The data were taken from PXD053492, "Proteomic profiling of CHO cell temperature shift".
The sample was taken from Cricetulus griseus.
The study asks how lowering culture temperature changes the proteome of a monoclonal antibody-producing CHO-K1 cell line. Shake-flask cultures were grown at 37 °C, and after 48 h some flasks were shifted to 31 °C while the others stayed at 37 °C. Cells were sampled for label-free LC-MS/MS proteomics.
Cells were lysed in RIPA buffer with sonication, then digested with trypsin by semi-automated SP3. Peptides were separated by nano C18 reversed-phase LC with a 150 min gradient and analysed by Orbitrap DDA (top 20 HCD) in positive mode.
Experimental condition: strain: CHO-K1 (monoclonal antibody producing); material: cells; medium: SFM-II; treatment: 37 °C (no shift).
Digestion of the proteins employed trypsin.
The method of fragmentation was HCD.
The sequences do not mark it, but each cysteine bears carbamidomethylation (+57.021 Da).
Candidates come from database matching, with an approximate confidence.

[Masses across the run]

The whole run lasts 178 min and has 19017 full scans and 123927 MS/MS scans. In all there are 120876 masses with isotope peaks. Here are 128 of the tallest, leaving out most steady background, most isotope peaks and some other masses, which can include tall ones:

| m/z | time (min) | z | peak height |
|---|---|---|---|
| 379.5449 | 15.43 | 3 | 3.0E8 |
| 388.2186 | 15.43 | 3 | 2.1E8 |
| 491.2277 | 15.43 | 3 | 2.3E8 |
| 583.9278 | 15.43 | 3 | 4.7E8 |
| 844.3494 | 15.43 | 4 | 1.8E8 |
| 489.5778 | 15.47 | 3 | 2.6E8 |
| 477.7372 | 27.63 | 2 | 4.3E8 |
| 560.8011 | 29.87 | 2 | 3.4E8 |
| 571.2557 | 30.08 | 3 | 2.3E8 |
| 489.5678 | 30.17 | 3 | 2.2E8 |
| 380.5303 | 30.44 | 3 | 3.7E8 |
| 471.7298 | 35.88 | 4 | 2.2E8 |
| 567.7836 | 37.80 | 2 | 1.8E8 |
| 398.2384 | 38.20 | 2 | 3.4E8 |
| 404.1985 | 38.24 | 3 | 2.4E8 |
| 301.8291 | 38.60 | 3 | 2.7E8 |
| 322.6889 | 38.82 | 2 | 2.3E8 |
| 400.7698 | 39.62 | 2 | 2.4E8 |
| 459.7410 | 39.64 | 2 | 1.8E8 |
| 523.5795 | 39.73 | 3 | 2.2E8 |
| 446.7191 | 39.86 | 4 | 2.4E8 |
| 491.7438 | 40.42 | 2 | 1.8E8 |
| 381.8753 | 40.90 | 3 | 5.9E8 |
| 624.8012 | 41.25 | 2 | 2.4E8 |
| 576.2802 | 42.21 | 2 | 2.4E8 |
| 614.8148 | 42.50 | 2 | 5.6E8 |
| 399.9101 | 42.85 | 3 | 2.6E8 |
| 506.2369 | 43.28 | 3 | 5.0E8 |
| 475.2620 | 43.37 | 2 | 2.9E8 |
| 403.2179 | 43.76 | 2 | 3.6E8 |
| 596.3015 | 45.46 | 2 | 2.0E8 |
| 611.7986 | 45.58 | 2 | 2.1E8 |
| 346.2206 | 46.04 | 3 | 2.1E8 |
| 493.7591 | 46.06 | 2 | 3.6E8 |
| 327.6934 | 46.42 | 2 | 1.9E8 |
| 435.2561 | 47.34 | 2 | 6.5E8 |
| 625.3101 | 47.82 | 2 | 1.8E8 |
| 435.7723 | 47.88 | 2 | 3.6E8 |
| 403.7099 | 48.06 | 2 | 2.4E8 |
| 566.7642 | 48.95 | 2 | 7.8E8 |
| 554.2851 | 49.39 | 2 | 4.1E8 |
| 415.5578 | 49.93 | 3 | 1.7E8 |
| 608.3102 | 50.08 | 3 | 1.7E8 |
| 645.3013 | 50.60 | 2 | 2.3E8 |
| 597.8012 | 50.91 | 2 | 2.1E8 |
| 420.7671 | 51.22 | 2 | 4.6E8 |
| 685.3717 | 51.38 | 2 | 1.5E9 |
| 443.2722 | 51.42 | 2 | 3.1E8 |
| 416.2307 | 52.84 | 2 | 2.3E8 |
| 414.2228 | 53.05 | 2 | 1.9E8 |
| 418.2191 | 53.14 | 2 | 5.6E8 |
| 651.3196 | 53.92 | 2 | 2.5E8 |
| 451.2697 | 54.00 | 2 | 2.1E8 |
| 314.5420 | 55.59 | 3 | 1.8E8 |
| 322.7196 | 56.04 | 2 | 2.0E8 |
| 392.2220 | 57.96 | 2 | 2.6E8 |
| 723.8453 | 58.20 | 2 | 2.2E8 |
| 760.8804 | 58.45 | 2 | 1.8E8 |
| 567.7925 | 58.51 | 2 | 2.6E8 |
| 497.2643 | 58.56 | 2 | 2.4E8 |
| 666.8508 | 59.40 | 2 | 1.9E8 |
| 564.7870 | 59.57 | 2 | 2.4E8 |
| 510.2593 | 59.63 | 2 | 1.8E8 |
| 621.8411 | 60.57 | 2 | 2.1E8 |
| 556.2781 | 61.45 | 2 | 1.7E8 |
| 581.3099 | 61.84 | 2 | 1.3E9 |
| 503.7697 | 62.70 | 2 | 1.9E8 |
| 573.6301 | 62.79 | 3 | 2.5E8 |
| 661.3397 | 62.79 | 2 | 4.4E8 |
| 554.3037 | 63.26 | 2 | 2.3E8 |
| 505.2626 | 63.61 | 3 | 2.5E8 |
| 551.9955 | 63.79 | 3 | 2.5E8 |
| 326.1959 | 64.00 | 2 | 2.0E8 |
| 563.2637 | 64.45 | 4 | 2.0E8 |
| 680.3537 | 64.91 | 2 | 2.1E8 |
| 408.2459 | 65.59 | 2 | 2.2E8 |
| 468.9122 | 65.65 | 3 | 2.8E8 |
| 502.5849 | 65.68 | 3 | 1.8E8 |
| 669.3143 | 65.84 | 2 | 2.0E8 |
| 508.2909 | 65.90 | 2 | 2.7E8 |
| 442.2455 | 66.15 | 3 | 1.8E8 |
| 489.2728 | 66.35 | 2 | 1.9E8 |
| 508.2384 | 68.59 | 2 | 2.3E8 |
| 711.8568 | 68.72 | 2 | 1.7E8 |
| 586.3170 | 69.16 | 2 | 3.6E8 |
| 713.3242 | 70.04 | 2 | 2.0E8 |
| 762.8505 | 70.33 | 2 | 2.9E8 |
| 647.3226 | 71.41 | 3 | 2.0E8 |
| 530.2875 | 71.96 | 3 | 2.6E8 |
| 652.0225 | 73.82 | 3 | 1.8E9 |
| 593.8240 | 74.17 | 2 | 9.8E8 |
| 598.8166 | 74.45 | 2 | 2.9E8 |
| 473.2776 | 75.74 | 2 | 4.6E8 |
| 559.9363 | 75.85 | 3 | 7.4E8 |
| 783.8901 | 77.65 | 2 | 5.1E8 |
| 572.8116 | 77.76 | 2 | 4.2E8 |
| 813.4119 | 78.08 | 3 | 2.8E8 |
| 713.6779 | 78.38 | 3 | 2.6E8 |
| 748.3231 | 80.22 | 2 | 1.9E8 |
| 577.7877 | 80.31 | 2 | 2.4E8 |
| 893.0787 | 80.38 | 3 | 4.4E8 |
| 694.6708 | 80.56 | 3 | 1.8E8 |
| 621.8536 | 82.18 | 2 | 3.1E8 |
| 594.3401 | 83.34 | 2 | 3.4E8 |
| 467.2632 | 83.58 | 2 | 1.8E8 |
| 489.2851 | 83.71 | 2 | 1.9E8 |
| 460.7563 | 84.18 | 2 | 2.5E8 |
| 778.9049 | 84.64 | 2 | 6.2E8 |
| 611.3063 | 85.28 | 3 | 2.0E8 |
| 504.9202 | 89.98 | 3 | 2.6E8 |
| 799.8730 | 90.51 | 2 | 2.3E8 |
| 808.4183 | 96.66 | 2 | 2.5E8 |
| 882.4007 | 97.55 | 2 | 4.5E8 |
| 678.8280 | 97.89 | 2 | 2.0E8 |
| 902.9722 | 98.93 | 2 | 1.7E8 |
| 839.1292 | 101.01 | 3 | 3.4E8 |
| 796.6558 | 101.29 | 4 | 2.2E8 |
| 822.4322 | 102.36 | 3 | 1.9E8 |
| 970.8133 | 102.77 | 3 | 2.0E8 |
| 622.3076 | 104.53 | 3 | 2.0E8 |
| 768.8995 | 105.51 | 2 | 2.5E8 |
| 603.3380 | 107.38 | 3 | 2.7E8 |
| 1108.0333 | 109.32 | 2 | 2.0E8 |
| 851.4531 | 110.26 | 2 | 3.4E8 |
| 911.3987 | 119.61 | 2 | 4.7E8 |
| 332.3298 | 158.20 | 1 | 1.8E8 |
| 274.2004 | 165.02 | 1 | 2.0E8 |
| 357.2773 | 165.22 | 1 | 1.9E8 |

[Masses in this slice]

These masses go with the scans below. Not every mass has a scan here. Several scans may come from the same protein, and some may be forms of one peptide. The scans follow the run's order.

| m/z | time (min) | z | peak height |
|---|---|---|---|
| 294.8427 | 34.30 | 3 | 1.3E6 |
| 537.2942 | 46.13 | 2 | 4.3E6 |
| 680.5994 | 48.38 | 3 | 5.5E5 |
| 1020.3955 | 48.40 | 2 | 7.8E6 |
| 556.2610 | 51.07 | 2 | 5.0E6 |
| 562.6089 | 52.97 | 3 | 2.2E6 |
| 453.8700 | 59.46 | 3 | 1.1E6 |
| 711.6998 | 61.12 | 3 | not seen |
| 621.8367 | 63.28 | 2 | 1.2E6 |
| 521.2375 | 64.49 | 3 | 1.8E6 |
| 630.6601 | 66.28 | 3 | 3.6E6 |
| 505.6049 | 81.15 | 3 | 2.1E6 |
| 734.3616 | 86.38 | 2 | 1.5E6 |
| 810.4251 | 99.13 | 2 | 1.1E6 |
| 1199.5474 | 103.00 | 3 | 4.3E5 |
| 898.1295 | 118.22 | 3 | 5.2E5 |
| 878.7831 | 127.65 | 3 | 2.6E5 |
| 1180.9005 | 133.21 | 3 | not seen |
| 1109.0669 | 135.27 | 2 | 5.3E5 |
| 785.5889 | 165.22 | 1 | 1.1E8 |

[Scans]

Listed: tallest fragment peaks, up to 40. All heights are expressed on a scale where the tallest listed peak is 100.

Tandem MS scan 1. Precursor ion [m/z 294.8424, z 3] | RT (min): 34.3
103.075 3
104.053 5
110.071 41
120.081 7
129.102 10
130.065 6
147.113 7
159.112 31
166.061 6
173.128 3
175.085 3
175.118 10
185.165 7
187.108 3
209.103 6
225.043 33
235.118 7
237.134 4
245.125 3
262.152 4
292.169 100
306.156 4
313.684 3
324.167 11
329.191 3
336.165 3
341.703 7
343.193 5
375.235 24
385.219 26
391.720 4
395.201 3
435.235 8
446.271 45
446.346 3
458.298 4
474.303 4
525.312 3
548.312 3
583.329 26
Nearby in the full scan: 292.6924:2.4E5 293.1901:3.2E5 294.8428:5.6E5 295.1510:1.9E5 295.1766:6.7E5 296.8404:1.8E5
Best candidate: LSVHALSR (confidence 99%)
Source protein: DnaJ homolog subfamily C member 13 isoform X2 (Dnajc13, A0A9J7K856)
Peak identities: imm. H (110.071), int(SV-CO) (159.112), a2 (173.128), y1 (175.118), int(SV) (187.108), int(HA) (209.103), int(VH) (237.134), y2-NH3 (245.125), y2 (262.152), y5²⁺ (292.169), int(SVH-H2O) (306.156), int(SVH) (324.167), y6²⁺ (341.703), y3 (375.235), y7²⁺ (385.219), int(SVHA) (395.201), y4 (446.271), y5 (583.329)

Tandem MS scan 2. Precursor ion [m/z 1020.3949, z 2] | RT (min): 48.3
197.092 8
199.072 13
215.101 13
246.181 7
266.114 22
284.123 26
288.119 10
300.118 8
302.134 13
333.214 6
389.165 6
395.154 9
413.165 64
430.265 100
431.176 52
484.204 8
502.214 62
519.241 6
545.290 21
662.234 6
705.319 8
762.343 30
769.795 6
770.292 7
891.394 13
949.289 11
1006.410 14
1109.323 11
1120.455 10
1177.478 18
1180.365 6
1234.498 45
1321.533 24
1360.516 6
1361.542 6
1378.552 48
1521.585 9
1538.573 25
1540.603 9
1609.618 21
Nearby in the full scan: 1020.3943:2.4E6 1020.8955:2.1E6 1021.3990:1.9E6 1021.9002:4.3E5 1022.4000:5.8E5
Best candidate: [+42.0106]-ATSEACGSGGNDEGCDPSVK (confidence 99%)
Source protein: Cytochrome b5 type B (LOC113836502, A0A8C2LQD7)
Peak identities: b2-H2O (197.092), b2 (215.101), y2 (246.181), b3-H2O (284.123), int(SEA) (288.119), int(DPS) (300.118), b3 (302.134), y3 (333.214), int(TSEA) (389.165), b4-H2O (413.165), y4 (430.265), b4 (431.176), b5-H2O (484.204), b5 (502.214), y5 (545.290), y6 (705.319), y7 (762.343), y15²⁺ (769.795), y15²⁺+i (770.292), y8 (891.394), y9 (1006.410), y10 (1120.455), y11 (1177.478), y12 (1234.498), y13 (1321.533), y14 (1378.552), y15 (1538.573), y16 (1609.618)

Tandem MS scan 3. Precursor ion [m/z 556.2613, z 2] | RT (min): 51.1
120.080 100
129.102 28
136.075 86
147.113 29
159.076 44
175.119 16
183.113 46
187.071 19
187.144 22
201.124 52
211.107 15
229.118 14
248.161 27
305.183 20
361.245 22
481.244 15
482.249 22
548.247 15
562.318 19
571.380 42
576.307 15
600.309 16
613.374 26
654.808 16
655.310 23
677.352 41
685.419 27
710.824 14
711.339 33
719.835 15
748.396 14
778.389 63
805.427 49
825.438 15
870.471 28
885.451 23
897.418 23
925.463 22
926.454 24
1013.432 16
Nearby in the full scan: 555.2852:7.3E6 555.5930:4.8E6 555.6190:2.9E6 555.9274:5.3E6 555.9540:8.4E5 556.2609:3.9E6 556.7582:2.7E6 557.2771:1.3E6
Best candidate: DAFTDSAVSAK (confidence 90%)
Source protein: Ataxin-2 isoform X3 (Atxn2, A0A9J7FYN4)
Peak identities: imm. F (120.080), y1-H2O (129.102), y1 (147.113), a2 (159.076), b2 (187.071), y2-NH3 (201.124), y3 (305.183), y6 (562.318), y7 (677.352), y8 (778.389), y9 (925.463)

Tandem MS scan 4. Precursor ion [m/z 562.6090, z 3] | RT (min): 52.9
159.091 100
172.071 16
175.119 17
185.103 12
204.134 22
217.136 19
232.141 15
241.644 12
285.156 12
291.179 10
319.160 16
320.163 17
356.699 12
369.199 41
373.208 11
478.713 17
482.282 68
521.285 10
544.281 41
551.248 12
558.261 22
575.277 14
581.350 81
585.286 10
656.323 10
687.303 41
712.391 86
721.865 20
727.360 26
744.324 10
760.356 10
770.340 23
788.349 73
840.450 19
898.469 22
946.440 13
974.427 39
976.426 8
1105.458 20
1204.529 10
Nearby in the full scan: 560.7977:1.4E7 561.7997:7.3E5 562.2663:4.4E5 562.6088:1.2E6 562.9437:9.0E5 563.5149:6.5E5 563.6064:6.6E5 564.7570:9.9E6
Best candidate: RNSAEETWMVIHGR (confidence 99%)
Source protein: Cytochrome b5 type B (LOC113836502, A0A8C2LQD7)
Peak identities: imm. W (159.091), y1 (175.119), y3²⁺ (185.103), y2 (232.141), y4²⁺ (241.644), y5²⁺ (291.179), y6²⁺ (356.699), y3 (369.199), b8-H2O²⁺ (478.713), y4 (482.282), b5 (558.261), y5 (581.350), b6 (687.303), y6 (712.391), a7 (760.356), b7-H2O (770.340), b7 (788.349), y7 (898.469), a8 (946.440), b8 (974.427), b9 (1105.458), b10 (1204.529)

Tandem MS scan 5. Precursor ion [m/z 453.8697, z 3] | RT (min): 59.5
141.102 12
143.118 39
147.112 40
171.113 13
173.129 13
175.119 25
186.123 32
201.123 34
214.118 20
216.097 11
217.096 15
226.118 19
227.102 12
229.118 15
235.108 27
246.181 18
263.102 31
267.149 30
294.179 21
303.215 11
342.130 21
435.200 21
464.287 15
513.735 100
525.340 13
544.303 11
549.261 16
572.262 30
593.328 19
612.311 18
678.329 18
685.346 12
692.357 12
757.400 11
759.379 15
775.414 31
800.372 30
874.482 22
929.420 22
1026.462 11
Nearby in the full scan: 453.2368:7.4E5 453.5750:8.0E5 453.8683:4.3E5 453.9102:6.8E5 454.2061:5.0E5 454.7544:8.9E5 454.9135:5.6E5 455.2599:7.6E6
Best candidate: FDAPEDLHMER (confidence 99%)
Source protein: Succinate dehydrogenase assembly factor 4, mitochondrial (Sdhaf4, G3GUE2)
Peak identities: y1 (175.119), a2 (235.108), b2 (263.102), int(PED) (342.130), y3 (435.200), y8²⁺ (513.735), y9²⁺ (549.261), y4 (572.262), y5 (685.346), y6 (800.372), y7 (929.420), y8 (1026.462)

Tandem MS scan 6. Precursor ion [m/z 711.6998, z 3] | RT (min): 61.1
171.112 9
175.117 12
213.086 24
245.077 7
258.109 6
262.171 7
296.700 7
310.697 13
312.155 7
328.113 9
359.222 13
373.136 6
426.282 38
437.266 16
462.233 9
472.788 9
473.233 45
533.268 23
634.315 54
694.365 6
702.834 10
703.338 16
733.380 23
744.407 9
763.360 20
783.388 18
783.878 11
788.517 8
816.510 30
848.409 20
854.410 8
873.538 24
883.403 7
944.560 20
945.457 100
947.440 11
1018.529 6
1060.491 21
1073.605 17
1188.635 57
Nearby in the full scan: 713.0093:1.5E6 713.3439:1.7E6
Best candidate: VAVRPPPVGAEDPDVTASAER (confidence 99%)
Source protein: Induced myeloid leukemia cell differentiation protein Mcl-1 homolog (Mcl1, A0A8C2MG79)
Peak identities: b2 (171.112), y1 (175.117), int(DP) (213.086), int(ED) (245.077), int(GAE) (258.109), b5²⁺ (262.171), b6²⁺ (310.697), int(PDV) (312.155), int(DPD) (328.113), b7²⁺ (359.222), int(GAED) (373.136), b4 (426.282), b9²⁺ (437.266), y4 (462.233), b10²⁺ (472.788), y9²⁺ (473.233), y5 (533.268), y6 (634.315), y7 (733.380), a8 (788.517), b8 (816.510), y8 (848.409), y17²⁺ (854.410), b9 (873.538), b10 (944.560), y9 (945.457), y10 (1060.491), b11 (1073.605), b12 (1188.635)

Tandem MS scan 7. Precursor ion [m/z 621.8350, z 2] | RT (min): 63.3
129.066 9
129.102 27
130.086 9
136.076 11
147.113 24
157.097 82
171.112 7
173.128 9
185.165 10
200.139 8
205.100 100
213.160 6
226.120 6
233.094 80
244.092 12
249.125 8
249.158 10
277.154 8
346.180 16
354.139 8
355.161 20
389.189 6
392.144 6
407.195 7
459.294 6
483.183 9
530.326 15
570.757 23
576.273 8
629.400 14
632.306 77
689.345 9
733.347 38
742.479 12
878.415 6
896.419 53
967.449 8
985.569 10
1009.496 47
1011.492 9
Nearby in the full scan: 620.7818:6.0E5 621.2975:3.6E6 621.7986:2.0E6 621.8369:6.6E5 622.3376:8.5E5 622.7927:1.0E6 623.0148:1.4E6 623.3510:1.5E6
Best candidate: EQNELVAQALK (confidence 90%)
Source protein: DnaJ homolog subfamily C member 13 isoform X2 (Dnajc13, A0A9J7K856)
Peak identities: y1-H2O (129.102), y1-NH3 (130.086), y1 (147.113), b3-H2O (354.139), y4 (459.294), b4-H2O (483.183), y5 (530.326), y6 (629.400), y7 (742.479), y9 (985.569)

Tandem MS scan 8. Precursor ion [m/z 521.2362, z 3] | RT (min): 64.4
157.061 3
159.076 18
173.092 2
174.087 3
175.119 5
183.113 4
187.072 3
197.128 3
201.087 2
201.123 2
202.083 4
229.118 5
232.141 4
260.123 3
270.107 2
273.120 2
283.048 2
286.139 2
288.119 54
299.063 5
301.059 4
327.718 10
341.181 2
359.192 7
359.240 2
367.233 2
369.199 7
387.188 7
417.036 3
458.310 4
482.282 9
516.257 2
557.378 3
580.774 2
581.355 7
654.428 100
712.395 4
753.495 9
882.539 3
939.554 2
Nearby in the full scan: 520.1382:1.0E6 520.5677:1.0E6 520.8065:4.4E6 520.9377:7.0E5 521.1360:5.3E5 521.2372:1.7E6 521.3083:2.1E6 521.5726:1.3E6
Compared with scan 4, this peptide measures about 124.12 Da lighter. Recurring here: that scan's y1, y2, y3, y4, y5 and y6.
Best candidate: NSAEETW[+31.9898]MVIHGR (confidence 85%)
Source protein: Cytochrome b5 type B (LOC113836502, A0A8C2LQD7)
Peak identities: a2 (174.087), y1 (175.119), b2 (202.083), y2 (232.141), b3 (273.120), y3 (369.199), y4 (482.282), y8²⁺ (516.257), y9²⁺ (580.774), y5 (581.355), y6 (712.395)

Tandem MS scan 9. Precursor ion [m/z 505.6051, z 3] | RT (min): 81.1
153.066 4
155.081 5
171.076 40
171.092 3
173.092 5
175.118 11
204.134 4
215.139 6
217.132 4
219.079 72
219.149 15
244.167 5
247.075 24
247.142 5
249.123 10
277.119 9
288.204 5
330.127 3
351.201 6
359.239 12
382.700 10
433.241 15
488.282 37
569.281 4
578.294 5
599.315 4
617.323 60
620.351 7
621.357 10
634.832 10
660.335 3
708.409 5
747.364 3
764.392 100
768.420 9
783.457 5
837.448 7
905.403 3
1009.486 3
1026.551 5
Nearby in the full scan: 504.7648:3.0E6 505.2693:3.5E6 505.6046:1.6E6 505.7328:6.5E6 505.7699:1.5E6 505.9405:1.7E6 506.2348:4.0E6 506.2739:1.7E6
Best candidate: FVIEENLHCIIK (confidence 90%)
Source protein: Nuclear cap-binding protein subunit 1 (Ncbp1, A0A8C2MCE4)
Peak identities: a2 (219.149), b2 (247.142), y9-H2O²⁺ (569.281), y9²⁺ (578.294), y10²⁺ (634.832), y6 (783.457), y8 (1026.551)
Likely also present: DMFEEALR, charge 2, m/z 505.73; its peaks: y1 (175.118), b2 (247.075), y2 (288.204), y3 (359.239), y4 (488.282), y5 (617.323), y6 (764.392)

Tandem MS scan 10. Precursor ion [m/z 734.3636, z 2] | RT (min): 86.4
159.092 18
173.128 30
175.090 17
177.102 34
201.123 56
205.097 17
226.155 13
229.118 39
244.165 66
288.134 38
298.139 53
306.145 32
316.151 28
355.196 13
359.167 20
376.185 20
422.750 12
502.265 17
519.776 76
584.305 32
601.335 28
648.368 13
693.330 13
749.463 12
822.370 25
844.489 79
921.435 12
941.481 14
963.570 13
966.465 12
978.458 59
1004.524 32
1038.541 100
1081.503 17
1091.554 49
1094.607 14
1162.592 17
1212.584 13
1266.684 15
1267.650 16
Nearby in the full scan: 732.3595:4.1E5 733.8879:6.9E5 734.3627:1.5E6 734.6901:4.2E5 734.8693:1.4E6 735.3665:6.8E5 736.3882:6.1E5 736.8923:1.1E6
Best candidate: GFTASCPVSAFVPK (confidence 99%)
Source protein: Oxaloacetate tautomerase FAHD1, mitochondrial (A0A8C2M3S0)
Peak identities: a2 (177.102), b2 (205.097), y2-H2O (226.155), y2 (244.165), b3-H2O (288.134), b3 (306.145), int(PVSA) (355.196), b4-H2O (359.167), y8²⁺ (422.750), int(PVSAF) (502.265), int(PVSAFV) (601.335), y6 (648.368), y8 (844.489), y9 (1004.524), y10 (1091.554), y11 (1162.592)
Likely also present: LDFIGVEGSNYPR, charge 2, m/z 733.86; its peaks: b2 (229.118), b3 (376.185), y6 (693.330), y7 (822.370), y8 (921.435), y9 (978.458)

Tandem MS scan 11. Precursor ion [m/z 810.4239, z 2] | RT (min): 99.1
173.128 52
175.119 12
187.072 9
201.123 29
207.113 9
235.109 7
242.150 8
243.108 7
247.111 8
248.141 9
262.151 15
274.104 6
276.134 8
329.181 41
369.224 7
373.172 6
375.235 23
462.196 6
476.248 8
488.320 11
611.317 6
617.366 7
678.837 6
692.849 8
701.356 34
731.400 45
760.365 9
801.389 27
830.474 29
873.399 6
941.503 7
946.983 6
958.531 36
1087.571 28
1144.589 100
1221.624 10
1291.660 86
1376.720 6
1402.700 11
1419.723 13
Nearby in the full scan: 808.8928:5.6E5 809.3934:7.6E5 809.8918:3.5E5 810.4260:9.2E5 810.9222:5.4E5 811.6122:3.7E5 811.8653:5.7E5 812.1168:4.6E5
Best candidate: SLQFGEQVNEILSR (confidence 99%)
Source protein: DnaJ homolog subfamily C member 13 isoform X2 (Dnajc13, A0A9J7K856)
Peak identities: a2 (173.128), y1 (175.119), int(GE) (187.072), b2 (201.123), int(LQ) (242.150), int(QF-CO) (248.141), y2 (262.151), int(QF) (276.134), b3 (329.181), y3 (375.235), int(QFGE) (462.196), b4 (476.248), y4 (488.320), y5 (617.366), y12-H2O²⁺ (701.356), y6 (731.400), y7 (830.474), y8-NH3 (941.503), y8 (958.531), y9 (1087.571), y10 (1144.589), y11 (1291.660), y12-NH3 (1402.700), y12 (1419.723)

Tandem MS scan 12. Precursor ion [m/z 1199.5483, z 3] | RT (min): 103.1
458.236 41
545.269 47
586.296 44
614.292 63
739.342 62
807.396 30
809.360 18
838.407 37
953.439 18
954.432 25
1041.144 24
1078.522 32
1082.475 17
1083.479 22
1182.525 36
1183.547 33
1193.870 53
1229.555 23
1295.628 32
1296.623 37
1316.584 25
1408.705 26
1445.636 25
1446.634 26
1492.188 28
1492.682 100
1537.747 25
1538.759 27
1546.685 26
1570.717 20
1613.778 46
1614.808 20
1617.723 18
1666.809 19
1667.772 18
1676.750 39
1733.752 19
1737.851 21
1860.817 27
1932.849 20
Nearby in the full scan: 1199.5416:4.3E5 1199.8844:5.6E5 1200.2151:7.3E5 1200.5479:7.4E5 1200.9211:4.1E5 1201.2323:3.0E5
Best candidate: FLSEHPGGEEVLLEQAGADATESFEDVGHSPDAR (confidence 99%)
Source protein: Cytochrome b5 type B (LOC113836502, A0A8C2LQD7)
Peak identities: y4 (458.236), y5 (545.269), a5 (586.296), b5 (614.292), y7 (739.342), y15²⁺ (809.360), y8 (838.407), y9 (953.439), b9 (954.432), y10 (1082.475), b10 (1083.479), b11 (1182.525), p-NH3³⁺ (1193.870), y11 (1229.555), b12 (1295.628), b12+i (1296.623), y12 (1316.584), b13 (1408.705), y13 (1445.636), y13+i (1446.634), y29²⁺ (1492.188), b14 (1537.747), b14+i (1538.759), y14 (1546.685), y15 (1617.723), y18 (1860.817)

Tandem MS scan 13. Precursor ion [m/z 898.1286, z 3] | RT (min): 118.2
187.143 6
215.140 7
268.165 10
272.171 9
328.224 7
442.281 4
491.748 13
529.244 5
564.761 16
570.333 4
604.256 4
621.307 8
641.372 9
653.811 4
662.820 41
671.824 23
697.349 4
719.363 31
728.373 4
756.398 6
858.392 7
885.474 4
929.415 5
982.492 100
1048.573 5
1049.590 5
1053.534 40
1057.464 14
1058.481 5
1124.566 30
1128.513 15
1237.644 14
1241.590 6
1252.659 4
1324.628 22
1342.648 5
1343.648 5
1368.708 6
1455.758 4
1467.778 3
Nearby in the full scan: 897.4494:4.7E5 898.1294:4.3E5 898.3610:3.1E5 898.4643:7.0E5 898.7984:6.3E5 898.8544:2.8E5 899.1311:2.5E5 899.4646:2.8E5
Best candidate: LGAEEQTEAQALTLLAAPEDAGAGIPR (confidence 99%)
Source protein: General transcription factor III C 1 (Gtf3c1, A0A8C2LGB1)
Peak identities: int(LT-CO) (187.143), int(LT) (215.140), int(GIP) (268.165), y2 (272.171), int(LTL) (328.224), y4 (442.281), y10²⁺ (491.748), y6 (570.333), y7 (641.372), y8 (756.398), b8 (858.392), b9 (929.415), y10 (982.492), y11 (1053.534), b10 (1057.464), y12 (1124.566), b11 (1128.513), y13 (1237.644), b12 (1241.590), b13-H2O (1324.628), b13 (1342.648), b13+i (1343.648)

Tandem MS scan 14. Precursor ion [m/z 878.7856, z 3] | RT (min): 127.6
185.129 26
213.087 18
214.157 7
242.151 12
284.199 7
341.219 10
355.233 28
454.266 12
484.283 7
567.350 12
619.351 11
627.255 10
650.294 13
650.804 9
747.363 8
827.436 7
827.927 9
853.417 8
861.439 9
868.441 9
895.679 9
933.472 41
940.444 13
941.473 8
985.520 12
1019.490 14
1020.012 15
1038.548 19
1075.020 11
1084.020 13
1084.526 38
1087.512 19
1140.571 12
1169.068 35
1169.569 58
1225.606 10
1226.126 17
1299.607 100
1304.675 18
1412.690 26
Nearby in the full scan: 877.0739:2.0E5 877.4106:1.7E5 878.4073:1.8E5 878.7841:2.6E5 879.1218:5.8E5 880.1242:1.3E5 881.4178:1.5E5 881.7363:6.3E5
Best candidate: ALIGLEGDPDLKLPDFSYCILER (confidence 99%)
Source protein: General transcription factor III C 1 (Gtf3c1, A0A8C2LGB1)
Peak identities: b2 (185.129), int(DP) (213.087), b4 (355.233), int(PDLK) (454.266), int(PDLKL) (567.350), y10²⁺ (650.294), y13²⁺ (827.436), y6 (853.417), y15²⁺ (933.472), y7 (940.444), y17²⁺ (1019.490), y18-H2O²⁺ (1075.020), y18²⁺ (1084.020), y8 (1087.512), y19²⁺ (1140.571), y20²⁺ (1169.068), y20²⁺+i (1169.569), y21²⁺ (1225.606), y10 (1299.607), y11 (1412.690)

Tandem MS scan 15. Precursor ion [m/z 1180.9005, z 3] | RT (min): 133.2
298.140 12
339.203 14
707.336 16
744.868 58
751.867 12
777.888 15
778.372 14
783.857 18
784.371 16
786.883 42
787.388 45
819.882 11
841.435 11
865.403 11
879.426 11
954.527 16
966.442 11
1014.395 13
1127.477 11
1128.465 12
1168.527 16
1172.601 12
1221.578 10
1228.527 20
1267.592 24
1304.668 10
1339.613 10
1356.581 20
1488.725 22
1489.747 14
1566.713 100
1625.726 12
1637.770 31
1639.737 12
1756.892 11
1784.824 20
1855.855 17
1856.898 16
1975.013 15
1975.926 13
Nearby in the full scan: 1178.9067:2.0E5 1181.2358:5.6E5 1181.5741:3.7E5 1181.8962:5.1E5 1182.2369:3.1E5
Best candidate: KSSQPEALLSMTNNALAFAPLQTLTDEEMMMK (confidence 90%)
Source protein: Short/branched chain specific acyl-CoA dehydrogenase, mitochondrial (Acadsb, A0A061IBC7)
Peak identities: int(PEA) (298.140), int(PLQ) (339.203), b15-H2O²⁺ (777.888), b15-NH3²⁺ (778.372), y13²⁺ (783.857), b15²⁺ (786.883), b15²⁺+i (787.388), b8 (841.435), b9 (954.527), y8 (1014.395), y9 (1127.477), b11 (1172.601), y10 (1228.527), y11 (1356.581), y13 (1566.713), y14 (1637.770), b17 (1756.892), y15 (1784.824), y16 (1855.855), b19 (1975.013)

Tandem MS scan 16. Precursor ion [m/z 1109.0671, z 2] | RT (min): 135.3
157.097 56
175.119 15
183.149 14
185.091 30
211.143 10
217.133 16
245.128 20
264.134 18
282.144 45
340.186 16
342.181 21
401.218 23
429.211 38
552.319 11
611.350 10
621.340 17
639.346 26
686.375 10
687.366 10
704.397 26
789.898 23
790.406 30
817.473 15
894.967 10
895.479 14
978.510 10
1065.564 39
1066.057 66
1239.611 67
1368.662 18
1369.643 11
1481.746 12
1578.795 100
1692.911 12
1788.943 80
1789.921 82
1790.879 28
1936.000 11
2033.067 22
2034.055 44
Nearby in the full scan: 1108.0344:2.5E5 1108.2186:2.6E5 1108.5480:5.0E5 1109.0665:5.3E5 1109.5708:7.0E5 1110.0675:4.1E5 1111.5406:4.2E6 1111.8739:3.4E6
Best candidate: SPPFPLPLEPYTQEFLWR (confidence 99%)
Source protein: General transcription factor III C 1 (Gtf3c1, A0A8C2LGB1)
Peak identities: a2 (157.097), y1 (175.119), int(PL-CO) (183.149), b2 (185.091), int(PL) (211.143), int(PF-CO) (217.133), int(PF) (245.128), b3-H2O (264.134), b3 (282.144), int(PLE) (340.186), int(PPF) (342.181), a4 (401.218), b4 (429.211), int(PPFPL) (552.319), a6 (611.350), y4 (621.340), b6 (639.346), y12²⁺ (789.898), y12²⁺+i (790.406), y14²⁺ (894.967), b9 (978.510), y17²⁺ (1065.564), y17²⁺+i (1066.057), y9 (1239.611), y10 (1368.662), y11 (1481.746), y12 (1578.795), y14 (1788.943), y15 (1936.000), y16 (2033.067), y16+i (2034.055)

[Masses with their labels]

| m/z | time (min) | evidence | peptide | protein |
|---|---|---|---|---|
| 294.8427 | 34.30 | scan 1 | LSVHALSR | Dnajc13 |
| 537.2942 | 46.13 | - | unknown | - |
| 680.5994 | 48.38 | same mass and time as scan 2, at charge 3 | [+42.0106]-ATSEACGSGGNDEGCDPSVK | Cytochrome b5 type B (A0A8C2LQD7) |
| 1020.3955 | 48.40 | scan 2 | [+42.0106]-ATSEACGSGGNDEGCDPSVK | Cytochrome b5 type B (A0A8C2LQD7) |
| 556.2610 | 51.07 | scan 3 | DAFTDSAVSAK | Atxn2 |
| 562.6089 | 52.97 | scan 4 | RNSAEETWMVIHGR | Cytochrome b5 type B (A0A8C2LQD7) |
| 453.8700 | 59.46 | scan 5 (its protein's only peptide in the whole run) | FDAPEDLHMER | Sdhaf4 (rests on one peptide) |
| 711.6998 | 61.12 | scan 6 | VAVRPPPVGAEDPDVTASAER | Mcl1 |
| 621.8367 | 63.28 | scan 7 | EQNELVAQALK | Dnajc13 |
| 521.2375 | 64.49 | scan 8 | NSAEETW[+31.9898]MVIHGR | Cytochrome b5 type B (A0A8C2LQD7) |
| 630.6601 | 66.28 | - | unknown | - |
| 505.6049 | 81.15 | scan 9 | FVIEENLHCIIK | Ncbp1 |
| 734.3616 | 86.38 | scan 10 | GFTASCPVSAFVPK | Oxaloacetate tautomerase FAHD1, mitochondrial (A0A8C2M3S0) |
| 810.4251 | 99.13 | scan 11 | SLQFGEQVNEILSR | Dnajc13 |
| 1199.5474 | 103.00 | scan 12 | FLSEHPGGEEVLLEQAGADATESFEDVGHSPDAR | Cytochrome b5 type B (A0A8C2LQD7) |
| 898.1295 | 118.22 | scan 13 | LGAEEQTEAQALTLLAAPEDAGAGIPR | Gtf3c1 |
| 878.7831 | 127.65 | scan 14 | ALIGLEGDPDLKLPDFSYCILER | Gtf3c1 |
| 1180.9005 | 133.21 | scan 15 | KSSQPEALLSMTNNALAFAPLQTLTDEEMMMK | Acadsb |
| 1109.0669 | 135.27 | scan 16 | SPPFPLPLEPYTQEFLWR | Gtf3c1 |
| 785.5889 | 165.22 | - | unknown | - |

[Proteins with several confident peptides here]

- Scans 1, 7 and 11: 3 peptides of DnaJ homolog subfamily C member 13 isoform X2 (Dnajc13, A0A9J7K856). These scans cover residues 1599-1606, 2138-2148 and 2187-2200 of its 2261 residues.
- Scans 2, 4, 8 and 12: 4 peptides of Cytochrome b5 type B (LOC113836502, A0A8C2LQD7). These scans cover residues 2-21, 31-44 and 51-84 of its 147 residues.
- Scans 13, 14 and 16: 3 peptides of General transcription factor III C 1 (Gtf3c1, A0A8C2LGB1). These scans cover residues 32-49, 161-183 and 1898-1924 of its 2106 residues.